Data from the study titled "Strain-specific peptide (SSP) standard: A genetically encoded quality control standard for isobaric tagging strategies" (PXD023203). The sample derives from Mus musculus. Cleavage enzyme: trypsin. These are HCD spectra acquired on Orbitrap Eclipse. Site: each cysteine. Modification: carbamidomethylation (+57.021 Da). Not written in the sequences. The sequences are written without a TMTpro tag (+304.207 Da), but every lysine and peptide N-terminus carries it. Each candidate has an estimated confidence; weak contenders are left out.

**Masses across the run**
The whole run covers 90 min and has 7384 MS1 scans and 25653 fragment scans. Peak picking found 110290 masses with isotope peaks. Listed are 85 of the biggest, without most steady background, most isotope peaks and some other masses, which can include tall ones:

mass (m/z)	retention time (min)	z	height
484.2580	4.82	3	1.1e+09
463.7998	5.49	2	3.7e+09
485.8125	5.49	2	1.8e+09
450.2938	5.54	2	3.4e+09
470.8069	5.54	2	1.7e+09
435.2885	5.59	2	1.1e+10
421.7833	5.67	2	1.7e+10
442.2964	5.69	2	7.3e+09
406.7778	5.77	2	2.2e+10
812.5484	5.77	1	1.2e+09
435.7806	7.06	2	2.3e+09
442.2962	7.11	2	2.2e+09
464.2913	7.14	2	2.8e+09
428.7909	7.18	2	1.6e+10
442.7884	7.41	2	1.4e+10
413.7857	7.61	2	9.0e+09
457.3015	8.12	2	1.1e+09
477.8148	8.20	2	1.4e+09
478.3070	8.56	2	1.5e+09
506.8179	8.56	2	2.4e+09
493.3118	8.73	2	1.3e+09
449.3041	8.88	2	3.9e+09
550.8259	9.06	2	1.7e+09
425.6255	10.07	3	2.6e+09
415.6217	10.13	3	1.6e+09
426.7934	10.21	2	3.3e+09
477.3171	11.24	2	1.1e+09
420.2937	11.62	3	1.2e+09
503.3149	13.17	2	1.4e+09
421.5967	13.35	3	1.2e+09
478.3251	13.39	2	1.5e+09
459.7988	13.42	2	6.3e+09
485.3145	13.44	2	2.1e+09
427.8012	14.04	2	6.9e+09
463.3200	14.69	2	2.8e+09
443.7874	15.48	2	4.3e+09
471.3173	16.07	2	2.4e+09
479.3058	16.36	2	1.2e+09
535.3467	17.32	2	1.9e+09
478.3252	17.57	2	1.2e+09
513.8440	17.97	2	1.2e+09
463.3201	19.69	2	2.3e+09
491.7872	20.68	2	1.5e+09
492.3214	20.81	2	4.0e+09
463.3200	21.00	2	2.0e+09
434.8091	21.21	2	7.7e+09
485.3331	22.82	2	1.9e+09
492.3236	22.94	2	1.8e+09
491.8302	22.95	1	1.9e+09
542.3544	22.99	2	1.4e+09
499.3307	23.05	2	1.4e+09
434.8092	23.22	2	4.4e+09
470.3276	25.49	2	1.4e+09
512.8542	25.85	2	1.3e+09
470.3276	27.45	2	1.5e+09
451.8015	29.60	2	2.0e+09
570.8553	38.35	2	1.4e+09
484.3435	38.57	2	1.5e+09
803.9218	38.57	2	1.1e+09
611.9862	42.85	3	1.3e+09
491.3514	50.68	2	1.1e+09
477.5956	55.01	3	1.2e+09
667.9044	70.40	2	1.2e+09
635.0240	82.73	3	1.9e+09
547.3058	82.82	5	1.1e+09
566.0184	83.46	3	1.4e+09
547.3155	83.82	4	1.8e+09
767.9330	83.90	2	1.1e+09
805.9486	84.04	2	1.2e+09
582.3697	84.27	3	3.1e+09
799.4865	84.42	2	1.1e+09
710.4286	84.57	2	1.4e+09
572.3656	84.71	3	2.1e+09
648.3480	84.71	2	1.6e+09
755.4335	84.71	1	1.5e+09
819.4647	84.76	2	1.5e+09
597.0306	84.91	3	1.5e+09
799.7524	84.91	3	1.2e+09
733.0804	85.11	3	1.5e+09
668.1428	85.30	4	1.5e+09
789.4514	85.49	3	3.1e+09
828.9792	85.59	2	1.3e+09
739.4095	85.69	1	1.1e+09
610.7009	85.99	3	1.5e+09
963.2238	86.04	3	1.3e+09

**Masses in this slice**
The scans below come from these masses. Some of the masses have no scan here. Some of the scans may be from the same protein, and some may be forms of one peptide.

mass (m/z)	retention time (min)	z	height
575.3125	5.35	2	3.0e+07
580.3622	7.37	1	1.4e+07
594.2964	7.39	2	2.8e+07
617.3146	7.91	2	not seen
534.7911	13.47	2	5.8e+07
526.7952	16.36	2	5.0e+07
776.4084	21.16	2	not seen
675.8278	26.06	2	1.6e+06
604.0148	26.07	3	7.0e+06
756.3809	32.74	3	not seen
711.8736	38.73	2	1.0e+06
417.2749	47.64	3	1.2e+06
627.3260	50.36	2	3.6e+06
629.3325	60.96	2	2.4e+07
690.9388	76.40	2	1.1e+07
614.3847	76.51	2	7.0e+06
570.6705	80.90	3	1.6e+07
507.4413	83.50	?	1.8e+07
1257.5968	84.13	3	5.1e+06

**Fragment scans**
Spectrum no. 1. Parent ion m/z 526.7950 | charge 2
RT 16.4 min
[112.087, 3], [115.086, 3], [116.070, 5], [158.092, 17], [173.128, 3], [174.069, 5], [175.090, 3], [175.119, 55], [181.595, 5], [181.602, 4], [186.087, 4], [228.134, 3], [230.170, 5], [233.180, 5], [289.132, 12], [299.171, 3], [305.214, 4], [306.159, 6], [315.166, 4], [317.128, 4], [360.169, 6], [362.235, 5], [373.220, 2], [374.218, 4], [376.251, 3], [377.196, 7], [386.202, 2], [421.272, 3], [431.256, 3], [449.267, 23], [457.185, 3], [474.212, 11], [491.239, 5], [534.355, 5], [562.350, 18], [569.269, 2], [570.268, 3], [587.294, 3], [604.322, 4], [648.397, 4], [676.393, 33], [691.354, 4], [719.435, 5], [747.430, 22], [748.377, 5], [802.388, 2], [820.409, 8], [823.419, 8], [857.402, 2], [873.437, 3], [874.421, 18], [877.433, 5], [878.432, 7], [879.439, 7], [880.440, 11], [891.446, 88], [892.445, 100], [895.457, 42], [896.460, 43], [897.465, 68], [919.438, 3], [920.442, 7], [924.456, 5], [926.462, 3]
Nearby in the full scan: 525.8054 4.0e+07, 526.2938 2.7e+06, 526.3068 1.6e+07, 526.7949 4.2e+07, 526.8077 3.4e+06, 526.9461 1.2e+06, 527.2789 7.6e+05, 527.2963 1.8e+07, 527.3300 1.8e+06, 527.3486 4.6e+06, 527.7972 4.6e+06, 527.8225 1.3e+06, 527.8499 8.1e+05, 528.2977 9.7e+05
Fragment annotation:
- y1 +R, 175.119
- y2 +M, 306.159
- y3 +A, 377.196
- y4 +N, 491.239
- y5 +I, 604.322
- y6 +S, 691.354
- b1 +G, 362.235
- b2 +S, 449.267
- b3 +I, 562.350
- b4 +N, 676.393
- b5 +A, 747.430
- y1-NH3, 158.092
- y2-NH3, 289.132
- y3-NH3, 360.169
- y4-NH3, 474.212
- y5-NH3, 587.294
- b2-H2O, 431.256
- a2, 421.272
- a3, 534.355
- a4, 648.397
- a5, 719.435
- int(INA), 299.171
- int(SIN), 315.166
- int(NAM), 317.128
- int(SINA), 386.202
- imm(R-NH3), 112.087
- tag ion, 305.214
Best match: GSINAMR, high
From: Glutathione S-transferase kappa 1 (Gstk1, Q9DCM2)

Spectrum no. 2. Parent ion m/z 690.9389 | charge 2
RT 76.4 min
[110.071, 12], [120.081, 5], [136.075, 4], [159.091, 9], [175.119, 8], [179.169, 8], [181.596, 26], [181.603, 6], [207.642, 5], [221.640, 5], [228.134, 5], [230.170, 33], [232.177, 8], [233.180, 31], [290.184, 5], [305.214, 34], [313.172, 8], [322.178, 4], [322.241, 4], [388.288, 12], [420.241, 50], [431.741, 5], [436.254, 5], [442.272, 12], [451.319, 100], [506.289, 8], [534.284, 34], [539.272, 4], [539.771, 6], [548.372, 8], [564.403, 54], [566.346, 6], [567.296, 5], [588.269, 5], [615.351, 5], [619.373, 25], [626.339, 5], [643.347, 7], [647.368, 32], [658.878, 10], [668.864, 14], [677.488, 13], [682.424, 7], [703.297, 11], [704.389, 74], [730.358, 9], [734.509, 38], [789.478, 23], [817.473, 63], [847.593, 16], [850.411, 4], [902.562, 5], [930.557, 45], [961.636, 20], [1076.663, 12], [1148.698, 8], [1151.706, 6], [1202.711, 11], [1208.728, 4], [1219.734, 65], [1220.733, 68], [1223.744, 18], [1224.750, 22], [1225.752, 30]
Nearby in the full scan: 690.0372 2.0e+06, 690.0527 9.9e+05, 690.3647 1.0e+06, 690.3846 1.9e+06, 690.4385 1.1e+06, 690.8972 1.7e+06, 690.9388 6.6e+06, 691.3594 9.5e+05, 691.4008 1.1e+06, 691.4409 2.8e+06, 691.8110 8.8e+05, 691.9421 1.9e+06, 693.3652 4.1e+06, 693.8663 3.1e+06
Fragment annotation:
- y1 +K, 451.319
- y2 +I, 564.403
- y3 +I, 677.488
- y4 +G, 734.509
- y5 +L, 847.593
- y6 +N, 961.636
- b1 +D, 420.241
- b2 +N, 534.284
- b3 +L, 647.368
- b4 +G, 704.389
- b5 +I, 817.473
- b6 +I, 930.557
- a2, 506.289
- a3, 619.373
- a5, 789.478
- a6, 902.562
- p-NH3(2+), 682.424
- int(NL), 228.134
- tag ion, 305.214
Best match: DNLGIIK, high
From: Glycerol kinase (Gk, Q64516)

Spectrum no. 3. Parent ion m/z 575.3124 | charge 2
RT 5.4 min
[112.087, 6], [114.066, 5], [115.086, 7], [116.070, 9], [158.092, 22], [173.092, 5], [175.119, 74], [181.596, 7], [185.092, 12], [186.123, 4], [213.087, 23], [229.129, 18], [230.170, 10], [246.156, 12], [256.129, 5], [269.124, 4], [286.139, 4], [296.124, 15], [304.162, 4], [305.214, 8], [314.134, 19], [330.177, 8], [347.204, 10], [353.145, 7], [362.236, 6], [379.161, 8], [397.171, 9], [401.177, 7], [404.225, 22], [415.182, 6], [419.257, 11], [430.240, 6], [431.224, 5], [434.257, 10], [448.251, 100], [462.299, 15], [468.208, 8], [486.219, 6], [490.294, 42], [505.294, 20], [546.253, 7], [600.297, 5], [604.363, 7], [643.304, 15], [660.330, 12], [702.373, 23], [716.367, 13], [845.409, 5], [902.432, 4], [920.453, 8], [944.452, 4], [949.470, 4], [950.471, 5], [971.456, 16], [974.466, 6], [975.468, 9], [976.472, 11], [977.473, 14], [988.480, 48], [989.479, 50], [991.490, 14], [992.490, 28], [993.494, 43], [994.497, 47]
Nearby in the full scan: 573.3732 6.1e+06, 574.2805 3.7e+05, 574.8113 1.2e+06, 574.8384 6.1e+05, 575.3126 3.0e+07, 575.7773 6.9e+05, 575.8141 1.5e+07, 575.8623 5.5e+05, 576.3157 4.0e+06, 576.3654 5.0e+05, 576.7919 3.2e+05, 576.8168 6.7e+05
Fragment annotation:
- y1 +R, 175.119
- y2 +E, 304.162
- y6, 716.367
- b1 +E, 434.257
- b2 +A, 505.294
- b3 +V, 604.363
- y1-NH3, 158.092
- y3-NH3, 401.177
- imm(R-NH3), 112.087
- tag ion, 305.214
Best match: EAVQNER, fairly high
From: Hepatocyte nuclear factor 4-alpha (Hnf4a, P49698) (or a close relative)

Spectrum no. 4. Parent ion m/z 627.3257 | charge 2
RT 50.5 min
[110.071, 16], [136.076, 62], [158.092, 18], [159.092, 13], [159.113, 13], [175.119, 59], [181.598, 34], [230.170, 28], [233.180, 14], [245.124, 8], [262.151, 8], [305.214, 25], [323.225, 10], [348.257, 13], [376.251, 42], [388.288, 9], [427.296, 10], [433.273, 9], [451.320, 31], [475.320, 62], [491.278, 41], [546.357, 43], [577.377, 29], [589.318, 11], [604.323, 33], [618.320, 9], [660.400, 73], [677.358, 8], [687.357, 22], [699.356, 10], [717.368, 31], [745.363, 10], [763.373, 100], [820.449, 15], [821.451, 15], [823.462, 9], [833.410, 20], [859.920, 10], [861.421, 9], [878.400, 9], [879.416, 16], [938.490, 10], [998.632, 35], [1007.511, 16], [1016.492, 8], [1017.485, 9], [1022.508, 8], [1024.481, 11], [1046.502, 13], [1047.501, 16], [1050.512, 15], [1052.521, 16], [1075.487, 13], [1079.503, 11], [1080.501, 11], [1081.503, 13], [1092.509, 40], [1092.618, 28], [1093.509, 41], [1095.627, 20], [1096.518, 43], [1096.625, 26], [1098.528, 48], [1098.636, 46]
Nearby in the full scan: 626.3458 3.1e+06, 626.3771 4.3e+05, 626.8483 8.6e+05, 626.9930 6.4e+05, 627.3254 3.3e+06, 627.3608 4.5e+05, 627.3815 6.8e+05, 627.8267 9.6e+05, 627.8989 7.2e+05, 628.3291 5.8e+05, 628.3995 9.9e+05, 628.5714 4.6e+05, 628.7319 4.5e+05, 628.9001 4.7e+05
Fragment annotation:
- y1 +R, 175.119
- y2 +S, 262.151
- y6, 763.373
- y7 +D, 878.400
- b1 +A, 376.251
- b2 +D, 491.278
- b3 +W, 677.358
- b5 +S[+27.9949]S, 879.416
- y1-NH3, 158.092
- y2-NH3, 245.124
- y6-H2O, 745.363
- a1, 348.257
- p-H2O(2+), 618.320
- imm(W), 159.092
- tag ion, 305.214
Best match: ADWS[+27.9949]SLSR, low; or ADWSS[+27.9949]LSR, low
The fragments leave the site open.
From: Cytochrome c oxidase subunit 4 isoform 1, mitochondrial (Cox4i1, P19783)

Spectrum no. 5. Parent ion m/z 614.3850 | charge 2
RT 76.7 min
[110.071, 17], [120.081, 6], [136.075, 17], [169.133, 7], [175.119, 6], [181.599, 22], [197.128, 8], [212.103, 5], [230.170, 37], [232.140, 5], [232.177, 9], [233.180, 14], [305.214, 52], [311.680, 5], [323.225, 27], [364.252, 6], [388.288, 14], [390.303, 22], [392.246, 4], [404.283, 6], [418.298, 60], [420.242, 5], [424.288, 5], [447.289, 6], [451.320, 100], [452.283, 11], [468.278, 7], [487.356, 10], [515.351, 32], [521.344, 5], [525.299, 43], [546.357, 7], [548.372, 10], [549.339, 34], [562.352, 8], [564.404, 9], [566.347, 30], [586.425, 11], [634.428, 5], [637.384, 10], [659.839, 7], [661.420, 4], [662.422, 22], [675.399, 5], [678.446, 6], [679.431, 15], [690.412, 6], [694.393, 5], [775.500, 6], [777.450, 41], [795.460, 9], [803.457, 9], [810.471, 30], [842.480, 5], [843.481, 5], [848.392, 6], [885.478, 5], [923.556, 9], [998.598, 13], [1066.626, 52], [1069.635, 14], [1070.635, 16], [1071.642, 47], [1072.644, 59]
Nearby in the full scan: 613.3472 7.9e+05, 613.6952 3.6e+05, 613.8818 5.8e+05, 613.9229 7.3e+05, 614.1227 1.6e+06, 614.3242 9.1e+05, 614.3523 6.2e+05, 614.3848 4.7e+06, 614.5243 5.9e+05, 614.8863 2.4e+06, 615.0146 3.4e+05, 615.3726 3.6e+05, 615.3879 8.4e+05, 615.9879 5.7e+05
Fragment annotation: no ion series assigned
Best match: unknown

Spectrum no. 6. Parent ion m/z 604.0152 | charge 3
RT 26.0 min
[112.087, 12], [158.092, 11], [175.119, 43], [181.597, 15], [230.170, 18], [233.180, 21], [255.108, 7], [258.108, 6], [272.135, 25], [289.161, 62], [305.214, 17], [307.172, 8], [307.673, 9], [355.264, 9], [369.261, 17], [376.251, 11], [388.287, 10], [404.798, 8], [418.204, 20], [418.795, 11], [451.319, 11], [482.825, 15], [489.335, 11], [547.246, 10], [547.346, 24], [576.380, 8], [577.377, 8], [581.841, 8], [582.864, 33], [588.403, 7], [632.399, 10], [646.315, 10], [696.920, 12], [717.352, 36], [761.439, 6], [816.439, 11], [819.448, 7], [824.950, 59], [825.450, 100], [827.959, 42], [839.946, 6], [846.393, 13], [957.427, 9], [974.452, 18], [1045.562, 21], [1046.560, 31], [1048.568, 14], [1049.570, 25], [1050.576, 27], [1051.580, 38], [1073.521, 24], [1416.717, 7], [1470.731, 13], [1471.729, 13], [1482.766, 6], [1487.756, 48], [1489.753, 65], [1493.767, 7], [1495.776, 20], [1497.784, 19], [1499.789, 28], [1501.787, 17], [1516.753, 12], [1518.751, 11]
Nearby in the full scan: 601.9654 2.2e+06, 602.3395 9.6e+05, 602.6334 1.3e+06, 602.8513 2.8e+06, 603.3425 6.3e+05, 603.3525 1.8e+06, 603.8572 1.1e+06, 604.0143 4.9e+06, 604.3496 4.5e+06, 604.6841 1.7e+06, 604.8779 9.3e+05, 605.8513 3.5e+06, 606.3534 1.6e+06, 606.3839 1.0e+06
Fragment annotation:
- y1 +R, 175.119
- y2 +N, 289.161
- y3 +E, 418.204
- y4 +E, 547.246
- y5 +V, 646.315
- y6 +A, 717.352
- y7 +E, 846.393
- y8 +Q, 974.452
- y9 +V, 1073.521
- b1(2+) +K, 369.261
- b2(2+) +V, 418.795
- b3(2+) +Q, 482.825
- b4(2+) +E, 547.346
- b5(2+) +A, 582.864
- b6(2+) +V, 632.399
- b7(2+) +E, 696.920
- b8(2+) +E, 761.439
- y1-NH3, 158.092
- y2-NH3, 272.135
- y8-NH3, 957.427
- imm(R-NH3), 112.087
- tag ion, 305.214
Best match: KVQEAVEENR, high
From: Glycerol kinase (Gk, Q64516)

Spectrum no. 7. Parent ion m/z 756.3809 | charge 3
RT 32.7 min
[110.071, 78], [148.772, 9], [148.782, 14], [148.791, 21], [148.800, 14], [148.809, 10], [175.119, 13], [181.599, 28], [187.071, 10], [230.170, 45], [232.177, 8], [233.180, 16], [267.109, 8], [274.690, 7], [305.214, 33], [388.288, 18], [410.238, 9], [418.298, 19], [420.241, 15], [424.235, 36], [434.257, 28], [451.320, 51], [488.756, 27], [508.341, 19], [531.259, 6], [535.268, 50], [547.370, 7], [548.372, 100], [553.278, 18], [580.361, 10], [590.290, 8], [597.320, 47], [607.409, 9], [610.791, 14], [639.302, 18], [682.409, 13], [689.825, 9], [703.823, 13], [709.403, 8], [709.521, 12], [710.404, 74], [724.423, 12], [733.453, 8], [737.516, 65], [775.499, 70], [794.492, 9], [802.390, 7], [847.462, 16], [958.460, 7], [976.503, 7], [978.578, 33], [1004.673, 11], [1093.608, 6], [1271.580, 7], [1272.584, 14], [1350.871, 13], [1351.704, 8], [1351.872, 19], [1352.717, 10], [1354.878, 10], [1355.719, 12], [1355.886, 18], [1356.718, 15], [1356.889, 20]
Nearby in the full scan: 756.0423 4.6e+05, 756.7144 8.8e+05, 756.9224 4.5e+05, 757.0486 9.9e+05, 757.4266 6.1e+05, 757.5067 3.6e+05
Fragment annotation: no ion series assigned
Best match: no reliable match

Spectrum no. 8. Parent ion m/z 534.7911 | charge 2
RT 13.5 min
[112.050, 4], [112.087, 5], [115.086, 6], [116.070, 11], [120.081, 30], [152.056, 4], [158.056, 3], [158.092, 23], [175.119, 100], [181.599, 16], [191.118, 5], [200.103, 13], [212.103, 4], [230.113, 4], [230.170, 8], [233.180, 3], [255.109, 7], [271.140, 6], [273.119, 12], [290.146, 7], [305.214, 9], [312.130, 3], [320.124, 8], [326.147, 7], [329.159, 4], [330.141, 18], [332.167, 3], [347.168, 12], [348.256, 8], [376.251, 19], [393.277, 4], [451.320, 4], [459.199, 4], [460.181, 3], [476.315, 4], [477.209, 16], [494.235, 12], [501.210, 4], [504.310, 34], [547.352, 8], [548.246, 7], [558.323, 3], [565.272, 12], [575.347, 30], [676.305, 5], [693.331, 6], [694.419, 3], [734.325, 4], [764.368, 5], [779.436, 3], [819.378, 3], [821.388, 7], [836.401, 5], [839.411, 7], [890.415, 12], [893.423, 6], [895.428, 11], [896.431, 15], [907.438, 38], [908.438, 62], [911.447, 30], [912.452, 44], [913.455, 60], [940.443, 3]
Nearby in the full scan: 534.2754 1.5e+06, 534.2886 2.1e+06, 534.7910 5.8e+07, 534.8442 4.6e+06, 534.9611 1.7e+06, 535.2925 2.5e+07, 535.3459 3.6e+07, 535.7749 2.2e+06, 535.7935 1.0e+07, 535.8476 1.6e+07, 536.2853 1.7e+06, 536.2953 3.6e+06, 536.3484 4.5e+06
Fragment annotation:
- y1 +R, 175.119
- y2 +D, 290.146
- y3 +G, 347.168
- y4 +F, 494.235
- y5 +A, 565.272
- y6 +Q, 693.331
- b1 +A, 376.251
- b2 +Q, 504.310
- b3 +A, 575.347
- b5 +FG, 779.436
- y1-NH3, 158.092
- y2-NH3, 273.119
- y3-H2O, 329.159
- y3-NH3, 330.141
- y4-NH3, 477.209
- y5-NH3, 548.246
- y6-NH3, 676.305
- b3-NH3, 558.323
- a1, 348.256
- a2, 476.315
- a3, 547.352
- int(QA), 200.103
- int(FGD), 320.124
- imm(R-NH3), 112.087
- imm(F), 120.081
- tag ion, 305.214
Best match: AQAFGDR, high
From: Apolipoprotein E (Apoe, P08226)

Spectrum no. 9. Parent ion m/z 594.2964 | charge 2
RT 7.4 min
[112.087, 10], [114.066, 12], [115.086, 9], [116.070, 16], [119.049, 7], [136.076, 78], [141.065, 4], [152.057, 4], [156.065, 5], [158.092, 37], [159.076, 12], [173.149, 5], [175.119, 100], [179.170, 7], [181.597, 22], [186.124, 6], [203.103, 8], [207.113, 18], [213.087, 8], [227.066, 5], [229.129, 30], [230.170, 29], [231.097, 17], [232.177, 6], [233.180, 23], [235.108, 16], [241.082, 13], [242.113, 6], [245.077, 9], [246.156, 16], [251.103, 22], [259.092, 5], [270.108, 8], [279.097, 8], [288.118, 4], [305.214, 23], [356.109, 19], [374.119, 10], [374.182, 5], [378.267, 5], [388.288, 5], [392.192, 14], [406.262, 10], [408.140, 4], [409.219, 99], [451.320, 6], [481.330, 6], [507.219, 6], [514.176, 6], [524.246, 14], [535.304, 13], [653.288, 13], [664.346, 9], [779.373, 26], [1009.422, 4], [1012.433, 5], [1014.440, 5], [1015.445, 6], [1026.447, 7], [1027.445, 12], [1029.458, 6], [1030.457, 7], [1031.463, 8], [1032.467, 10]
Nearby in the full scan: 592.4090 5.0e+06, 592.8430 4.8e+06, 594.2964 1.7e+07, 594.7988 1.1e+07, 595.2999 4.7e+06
Fragment annotation:
- y1 +R, 175.119
- y2 +A, 246.156
- y3 +Y, 409.219
- y4 +D, 524.246
- y5 +E, 653.288
- b1 +T, 406.262
- b2 +E, 535.304
- b3 +E, 664.346
- b4 +D, 779.373
- y1-NH3, 158.092
- y2-NH3, 229.129
- y3-NH3, 392.192
- y4-NH3, 507.219
- a1, 378.267
- int(YA-CO), 207.113
- int(ED-H2O), 227.066
- int(EE-CO), 231.097
- int(YA), 235.108
- int(EE-H2O), 241.082
- int(ED), 245.077
- int(DY-CO), 251.103
- int(EE), 259.092
- int(DY), 279.097
- int(EED-H2O), 356.109
- int(EED), 374.119
- int(EDY), 408.140
- imm(R-NH3), 112.087
- imm(Y), 136.076
- tag ion, 305.214
Best match: TEEDYAR, high
From: Protein CREG1 (Creg1, O88668)

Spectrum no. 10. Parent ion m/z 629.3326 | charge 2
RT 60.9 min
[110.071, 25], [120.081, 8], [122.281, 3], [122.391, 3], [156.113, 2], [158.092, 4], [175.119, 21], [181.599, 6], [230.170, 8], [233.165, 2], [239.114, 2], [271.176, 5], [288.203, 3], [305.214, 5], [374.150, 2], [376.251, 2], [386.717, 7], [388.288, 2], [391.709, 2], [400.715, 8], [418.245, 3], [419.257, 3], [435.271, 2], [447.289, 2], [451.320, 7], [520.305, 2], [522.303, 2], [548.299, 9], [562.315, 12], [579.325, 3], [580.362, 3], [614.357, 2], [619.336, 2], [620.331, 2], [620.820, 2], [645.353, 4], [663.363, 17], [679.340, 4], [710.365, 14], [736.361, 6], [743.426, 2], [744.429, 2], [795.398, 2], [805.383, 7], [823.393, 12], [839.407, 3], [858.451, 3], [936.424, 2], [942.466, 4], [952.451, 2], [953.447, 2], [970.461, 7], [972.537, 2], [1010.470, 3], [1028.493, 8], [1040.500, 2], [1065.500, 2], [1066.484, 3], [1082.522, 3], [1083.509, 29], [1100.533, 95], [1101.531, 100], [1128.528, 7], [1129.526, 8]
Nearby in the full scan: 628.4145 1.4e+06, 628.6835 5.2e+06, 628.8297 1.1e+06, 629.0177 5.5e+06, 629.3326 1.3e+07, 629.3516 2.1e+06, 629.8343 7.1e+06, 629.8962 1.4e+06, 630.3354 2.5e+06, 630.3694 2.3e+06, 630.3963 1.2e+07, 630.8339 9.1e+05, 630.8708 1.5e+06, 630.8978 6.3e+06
Fragment annotation:
- y1 +R, 175.119
- y2 +L, 288.203
- y3 +F, 435.271
- y4 +S, 522.303
- y5 +G, 579.325
- y6 +M, 710.365
- y7 +E, 839.407
- b1 +N, 419.257
- b2 +E, 548.299
- b3 +M, 679.340
- b4 +G, 736.361
- b5 +S, 823.393
- b6 +F, 970.461
- y1-NH3, 158.092
- y2-NH3, 271.176
- y3-NH3, 418.245
- b5-H2O, 805.383
- b6-H2O, 952.451
- a2, 520.305
- a5, 795.398
- a6, 942.466
- p-H2O(2+), 620.331
- p-NH3(2+), 620.820
- imm(F), 120.081
- tag ion, 305.214
- b6-H2O+i, 953.447
Best match: NEMGSFLR, high
From: Amine sulfotransferase (Sult3a1, O35403)

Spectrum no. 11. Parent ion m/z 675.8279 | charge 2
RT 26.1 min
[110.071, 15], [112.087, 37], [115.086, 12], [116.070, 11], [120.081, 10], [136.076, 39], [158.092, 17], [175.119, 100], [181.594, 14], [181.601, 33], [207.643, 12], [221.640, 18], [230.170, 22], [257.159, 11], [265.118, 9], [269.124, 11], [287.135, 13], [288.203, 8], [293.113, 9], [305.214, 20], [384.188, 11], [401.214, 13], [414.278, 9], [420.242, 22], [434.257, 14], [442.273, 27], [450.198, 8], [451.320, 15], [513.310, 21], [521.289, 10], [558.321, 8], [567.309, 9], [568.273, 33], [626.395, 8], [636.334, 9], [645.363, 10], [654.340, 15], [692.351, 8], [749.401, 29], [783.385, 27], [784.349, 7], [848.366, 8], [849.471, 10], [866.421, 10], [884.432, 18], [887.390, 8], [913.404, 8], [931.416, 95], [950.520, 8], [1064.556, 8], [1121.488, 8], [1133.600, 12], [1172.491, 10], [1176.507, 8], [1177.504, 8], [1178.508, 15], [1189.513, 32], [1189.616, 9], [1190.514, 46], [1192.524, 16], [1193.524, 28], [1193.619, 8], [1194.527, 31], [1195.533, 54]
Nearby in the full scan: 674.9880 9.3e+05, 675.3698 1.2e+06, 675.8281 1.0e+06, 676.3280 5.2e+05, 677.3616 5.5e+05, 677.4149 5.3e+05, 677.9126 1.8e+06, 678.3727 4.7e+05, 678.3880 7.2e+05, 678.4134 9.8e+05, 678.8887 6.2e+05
Fragment annotation:
- y1 +R, 175.119
- y4 +TYE, 568.273
- y6 +SE, 784.349
- y7 +F, 931.416
- b1 +D, 420.242
- b2 +F, 567.309
- b3 +S, 654.340
- b4 +E, 783.385
- b5 +T, 884.432
- y1-NH3, 158.092
- y2-NH3, 287.135
- y3-NH3, 450.198
- y7-H2O, 913.404
- b3-H2O, 636.334
- b5-H2O, 866.421
- imm(R-NH3), 112.087
- imm(F), 120.081
- imm(Y), 136.076
- tag ion, 305.214
Best match: DFSETYER, high
From: Protein HEXIM1 (Hexim1, Q8R409)

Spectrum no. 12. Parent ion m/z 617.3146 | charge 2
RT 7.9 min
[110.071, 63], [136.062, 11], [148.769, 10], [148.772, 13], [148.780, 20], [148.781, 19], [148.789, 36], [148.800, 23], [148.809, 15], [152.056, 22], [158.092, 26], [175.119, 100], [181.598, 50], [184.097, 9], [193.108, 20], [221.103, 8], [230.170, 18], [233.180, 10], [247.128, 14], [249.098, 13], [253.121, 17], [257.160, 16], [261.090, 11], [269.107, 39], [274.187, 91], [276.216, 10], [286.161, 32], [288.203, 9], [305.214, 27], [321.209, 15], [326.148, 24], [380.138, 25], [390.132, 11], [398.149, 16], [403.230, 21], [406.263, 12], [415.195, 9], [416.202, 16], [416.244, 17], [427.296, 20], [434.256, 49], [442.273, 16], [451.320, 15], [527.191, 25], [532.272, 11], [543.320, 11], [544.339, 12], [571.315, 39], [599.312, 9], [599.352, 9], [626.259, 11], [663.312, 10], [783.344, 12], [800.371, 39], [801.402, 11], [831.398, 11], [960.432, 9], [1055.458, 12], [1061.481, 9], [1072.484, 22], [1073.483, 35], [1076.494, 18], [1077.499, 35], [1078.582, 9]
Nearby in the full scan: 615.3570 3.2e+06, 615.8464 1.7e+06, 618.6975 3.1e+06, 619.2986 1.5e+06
Fragment annotation:
- y1 +R, 175.119
- y2 +V, 274.187
- y3 +E, 403.230
- y4 +E, 532.272
- y5 +M, 663.312
- y6 +H, 800.371
- b1 +E, 434.256
- b2 +H, 571.315
- b4 +ME, 831.398
- b4(2+), 416.202
- b5 +E, 960.432
- y1-NH3, 158.092
- y2-NH3, 257.160
- y6-NH3, 783.344
- a1, 406.263
- a2, 543.320
- int(HME-H2O), 380.138
- int(MEE), 390.132
- int(HME), 398.149
- int(HMEE), 527.191
- imm(H), 110.071
- tag ion, 305.214
Best match: EHMEEVR, high
From: Apolipoprotein E (Apoe, P08226)

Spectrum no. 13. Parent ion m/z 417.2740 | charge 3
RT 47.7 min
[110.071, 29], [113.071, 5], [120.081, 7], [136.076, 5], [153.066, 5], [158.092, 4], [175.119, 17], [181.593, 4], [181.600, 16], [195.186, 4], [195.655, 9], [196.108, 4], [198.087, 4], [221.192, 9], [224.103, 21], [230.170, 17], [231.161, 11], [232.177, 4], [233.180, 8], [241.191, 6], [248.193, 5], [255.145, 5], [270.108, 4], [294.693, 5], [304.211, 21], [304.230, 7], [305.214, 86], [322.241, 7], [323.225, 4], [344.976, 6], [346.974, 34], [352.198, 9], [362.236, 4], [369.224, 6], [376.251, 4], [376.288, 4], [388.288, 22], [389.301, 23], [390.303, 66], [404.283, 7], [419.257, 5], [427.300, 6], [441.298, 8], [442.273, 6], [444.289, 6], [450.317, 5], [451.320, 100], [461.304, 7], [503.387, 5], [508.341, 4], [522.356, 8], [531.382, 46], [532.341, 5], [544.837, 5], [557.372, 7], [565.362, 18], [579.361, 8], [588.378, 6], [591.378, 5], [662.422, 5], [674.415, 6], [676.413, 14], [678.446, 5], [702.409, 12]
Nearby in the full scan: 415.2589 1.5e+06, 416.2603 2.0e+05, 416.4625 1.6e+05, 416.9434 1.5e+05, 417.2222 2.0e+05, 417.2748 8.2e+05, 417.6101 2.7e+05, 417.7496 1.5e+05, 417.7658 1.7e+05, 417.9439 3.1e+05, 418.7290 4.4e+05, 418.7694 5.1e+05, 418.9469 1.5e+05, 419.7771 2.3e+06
Fragment annotation:
- y1 +R, 175.119
- y3 +PP, 369.224
- y5 +PL, 579.361
- y6 +P, 676.413
- b1(2+) +R, 231.161
- b5(2+), 441.298
- y1-NH3, 158.092
- y2-NH3, 255.145
- y3-NH3, 352.198
- b2-NH3, 557.372
- tag ion, 305.214
Best match: RLPPLPPR, fairly high
From: Protein CREG1 (Creg1, O88668)

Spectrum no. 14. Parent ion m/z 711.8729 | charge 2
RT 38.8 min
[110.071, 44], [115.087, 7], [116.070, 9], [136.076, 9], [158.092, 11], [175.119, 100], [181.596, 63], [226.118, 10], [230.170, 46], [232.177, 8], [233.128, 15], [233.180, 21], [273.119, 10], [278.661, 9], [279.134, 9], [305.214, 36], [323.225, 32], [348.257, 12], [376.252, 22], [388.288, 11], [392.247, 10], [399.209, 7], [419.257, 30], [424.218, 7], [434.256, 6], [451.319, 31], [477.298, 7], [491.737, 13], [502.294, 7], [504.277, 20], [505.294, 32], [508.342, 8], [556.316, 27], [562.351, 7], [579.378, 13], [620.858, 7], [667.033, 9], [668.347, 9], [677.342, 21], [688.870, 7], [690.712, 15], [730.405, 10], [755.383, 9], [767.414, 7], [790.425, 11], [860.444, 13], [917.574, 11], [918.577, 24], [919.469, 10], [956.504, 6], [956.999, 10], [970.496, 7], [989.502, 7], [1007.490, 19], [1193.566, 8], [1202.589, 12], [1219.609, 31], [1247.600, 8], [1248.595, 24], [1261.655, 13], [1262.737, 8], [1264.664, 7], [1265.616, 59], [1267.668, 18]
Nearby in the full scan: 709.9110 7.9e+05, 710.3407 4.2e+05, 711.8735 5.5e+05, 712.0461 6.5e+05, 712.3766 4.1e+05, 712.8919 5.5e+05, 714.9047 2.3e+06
Fragment annotation:
- y1 +R, 175.119
- y4 +TID, 504.277
- y7 +NIE, 860.444
- b1 +T[+27.9949], 434.256
- b3 +EN, 677.342
- b4 +I, 790.425
- b5 +E, 919.469
- y1-NH3, 158.092
- y2-NH3, 273.119
- tag ion, 305.214
Best match: T[+27.9949]ENIETIDR, fairly high
From: Amine sulfotransferase (Sult3a1, O35403)

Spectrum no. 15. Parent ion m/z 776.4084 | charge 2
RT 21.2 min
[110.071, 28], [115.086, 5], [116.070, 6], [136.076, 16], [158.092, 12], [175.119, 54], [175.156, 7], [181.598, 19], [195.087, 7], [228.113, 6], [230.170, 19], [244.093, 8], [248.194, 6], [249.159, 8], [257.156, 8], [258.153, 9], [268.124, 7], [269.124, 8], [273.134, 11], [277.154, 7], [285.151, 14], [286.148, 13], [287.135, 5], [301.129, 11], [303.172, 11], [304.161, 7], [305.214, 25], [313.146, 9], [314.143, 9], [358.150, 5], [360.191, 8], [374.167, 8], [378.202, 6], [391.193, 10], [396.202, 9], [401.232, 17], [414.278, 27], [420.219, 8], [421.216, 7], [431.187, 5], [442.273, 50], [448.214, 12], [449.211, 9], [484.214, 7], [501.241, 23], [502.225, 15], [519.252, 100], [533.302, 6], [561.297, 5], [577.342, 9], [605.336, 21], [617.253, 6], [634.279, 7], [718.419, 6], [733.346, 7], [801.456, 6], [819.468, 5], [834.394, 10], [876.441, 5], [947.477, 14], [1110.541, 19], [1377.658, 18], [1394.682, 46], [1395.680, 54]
Fragment annotation:
- y1 +R, 175.119
- y2 +E, 304.161
- y3 +S, 391.193
- y4 +Q, 519.252
- y5 +D, 634.279
- y6 +V, 733.346
- y7 +T, 834.394
- y8 +L, 947.477
- y9 +Y, 1110.541
- b1 +H, 442.273
- b2 +Y, 605.336
- b3 +L, 718.419
- b4 +T, 819.468
- y1-NH3, 158.092
- y2-H2O, 286.148
- y2-NH3, 287.135
- y3-NH3, 374.167
- y4-H2O, 501.241
- y4-NH3, 502.225
- y5-NH3, 617.253
- b4-H2O, 801.456
- a1, 414.278
- a2, 577.342
- int(DQ), 244.093
- int(YL-CO), 249.159
- int(YL), 277.154
- int(YLT-H2O), 360.191
- int(YLT), 378.202
- imm(H), 110.071
- imm(Y), 136.076
- tag ion, 305.214
Best match: HYLTVDQSER, high
From: Amine sulfotransferase (Sult3a1, O35403)

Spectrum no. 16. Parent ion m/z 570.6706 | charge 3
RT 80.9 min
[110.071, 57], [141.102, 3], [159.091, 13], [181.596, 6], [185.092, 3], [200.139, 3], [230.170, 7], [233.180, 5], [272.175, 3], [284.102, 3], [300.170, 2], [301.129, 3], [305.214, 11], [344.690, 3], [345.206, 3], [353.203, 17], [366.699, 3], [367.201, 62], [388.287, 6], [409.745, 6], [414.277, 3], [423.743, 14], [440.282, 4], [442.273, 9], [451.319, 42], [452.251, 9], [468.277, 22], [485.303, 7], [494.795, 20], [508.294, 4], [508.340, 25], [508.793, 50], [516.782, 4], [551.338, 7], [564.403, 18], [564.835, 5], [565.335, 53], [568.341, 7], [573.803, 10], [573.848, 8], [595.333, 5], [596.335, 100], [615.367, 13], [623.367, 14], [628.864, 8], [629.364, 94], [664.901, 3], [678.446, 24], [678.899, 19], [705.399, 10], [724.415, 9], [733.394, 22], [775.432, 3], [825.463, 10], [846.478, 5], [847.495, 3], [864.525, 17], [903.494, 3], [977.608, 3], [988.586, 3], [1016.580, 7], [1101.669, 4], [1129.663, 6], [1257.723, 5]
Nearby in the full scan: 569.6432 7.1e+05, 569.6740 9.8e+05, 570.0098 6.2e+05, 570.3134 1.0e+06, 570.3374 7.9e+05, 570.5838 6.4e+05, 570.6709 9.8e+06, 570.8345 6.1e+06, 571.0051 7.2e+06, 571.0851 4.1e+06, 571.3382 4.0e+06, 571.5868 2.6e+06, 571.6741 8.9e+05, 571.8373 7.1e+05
Fragment annotation:
- y1 +K, 451.319
- y2 +I, 564.403
- y3 +N, 678.446
- y4 +W, 864.525
- y5 +L, 977.608
- b1 +Y, 468.277
- b2 +Q, 596.335
- b3 +H, 733.394
- b3(2+), 367.201
- b4 +L, 846.478
- b4(2+), 423.743
- b5(2+) +W, 516.782
- b6(2+) +N, 573.803
- y4-NH3, 847.495
- a1, 440.282
- a2, 568.341
- a3, 705.399
- int(LW-CO), 272.175
- int(LW), 300.170
- int(WN), 301.129
- imm(H), 110.071
- imm(W), 159.091
- tag ion, 305.214
Best match: YQHLWNIK, high
From: Glutathione S-transferase kappa 1 (Gstk1, Q9DCM2)

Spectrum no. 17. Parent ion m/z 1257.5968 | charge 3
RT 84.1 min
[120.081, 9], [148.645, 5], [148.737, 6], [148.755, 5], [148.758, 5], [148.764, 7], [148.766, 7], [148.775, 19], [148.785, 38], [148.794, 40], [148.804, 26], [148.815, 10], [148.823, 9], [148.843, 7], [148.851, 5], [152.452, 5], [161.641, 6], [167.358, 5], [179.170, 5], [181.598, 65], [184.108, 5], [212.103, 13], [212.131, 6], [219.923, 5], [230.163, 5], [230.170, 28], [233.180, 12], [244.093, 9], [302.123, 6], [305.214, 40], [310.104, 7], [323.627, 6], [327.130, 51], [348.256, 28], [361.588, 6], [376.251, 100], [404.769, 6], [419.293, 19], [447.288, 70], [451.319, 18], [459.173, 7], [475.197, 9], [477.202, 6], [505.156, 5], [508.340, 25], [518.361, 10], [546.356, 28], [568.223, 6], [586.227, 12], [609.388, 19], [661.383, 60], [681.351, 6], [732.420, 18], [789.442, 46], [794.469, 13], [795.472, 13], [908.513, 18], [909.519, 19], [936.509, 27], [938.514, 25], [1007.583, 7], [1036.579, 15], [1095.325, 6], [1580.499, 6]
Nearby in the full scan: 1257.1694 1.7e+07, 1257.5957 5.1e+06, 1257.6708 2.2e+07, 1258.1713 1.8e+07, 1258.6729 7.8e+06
Fragment annotation: no ion series assigned
Best match: unknown
Seems to contain ions of: AAVDAGFVPNDMQVGQTGK/2 at m/z 1257.17, with b2 447.288, y1 451.319, y2 508.340, b3 546.356, y3 609.388, b4 661.383, b5 732.420, b6 789.442, y5 794.469, b7 936.509

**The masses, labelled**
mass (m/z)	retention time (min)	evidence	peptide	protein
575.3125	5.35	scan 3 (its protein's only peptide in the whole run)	EAVQNER	Hnf4a (or a close relative) (rests on one peptide)
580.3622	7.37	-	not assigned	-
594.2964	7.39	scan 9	TEEDYAR	Creg1
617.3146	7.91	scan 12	EHMEEVR	Apoe
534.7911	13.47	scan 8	AQAFGDR	Apoe
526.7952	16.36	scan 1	GSINAMR	Gstk1
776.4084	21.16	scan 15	HYLTVDQSER	Sult3a1
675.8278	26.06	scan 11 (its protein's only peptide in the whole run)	DFSETYER	Hexim1 (rests on one peptide)
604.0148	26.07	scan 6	KVQEAVEENR	Gk
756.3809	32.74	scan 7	not assigned	-
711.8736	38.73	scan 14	T[+27.9949]ENIETIDR	Sult3a1
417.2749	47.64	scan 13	RLPPLPPR	Creg1
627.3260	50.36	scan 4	ADWS[+27.9949]SLSR (site uncertain)	Cox4i1
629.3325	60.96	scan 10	NEMGSFLR	Sult3a1
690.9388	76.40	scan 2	DNLGIIK	Gk
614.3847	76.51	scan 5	not assigned	-
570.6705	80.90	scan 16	YQHLWNIK	Gstk1
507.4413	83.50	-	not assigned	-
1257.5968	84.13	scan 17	not assigned	-

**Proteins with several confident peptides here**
- Scans 1 and 16: 2 peptides of Glutathione S-transferase kappa 1 (Gstk1, Q9DCM2). These scans cover residues 29-36 and 95-101 of its 226 residues.
- Scans 2 and 6: 2 peptides of Glycerol kinase (Gk, Q64516). These scans cover residues 163-172 and 340-346 of its 559 residues.
- Scans 8 and 12: 2 peptides of Apolipoprotein E (Apoe, P08226). These scans cover residues 217-223 and 244-250 of its 311 residues.
- Scans 9 and 13: 2 peptides of Protein CREG1 (Creg1, O88668). These scans cover residues 45-52 and 162-168 of its 220 residues.
- Scans 10, 14 and 15: 3 peptides of Amine sulfotransferase (Sult3a1, O35403). These scans cover residues 68-76, 245-252 and 261-270 of its 293 residues.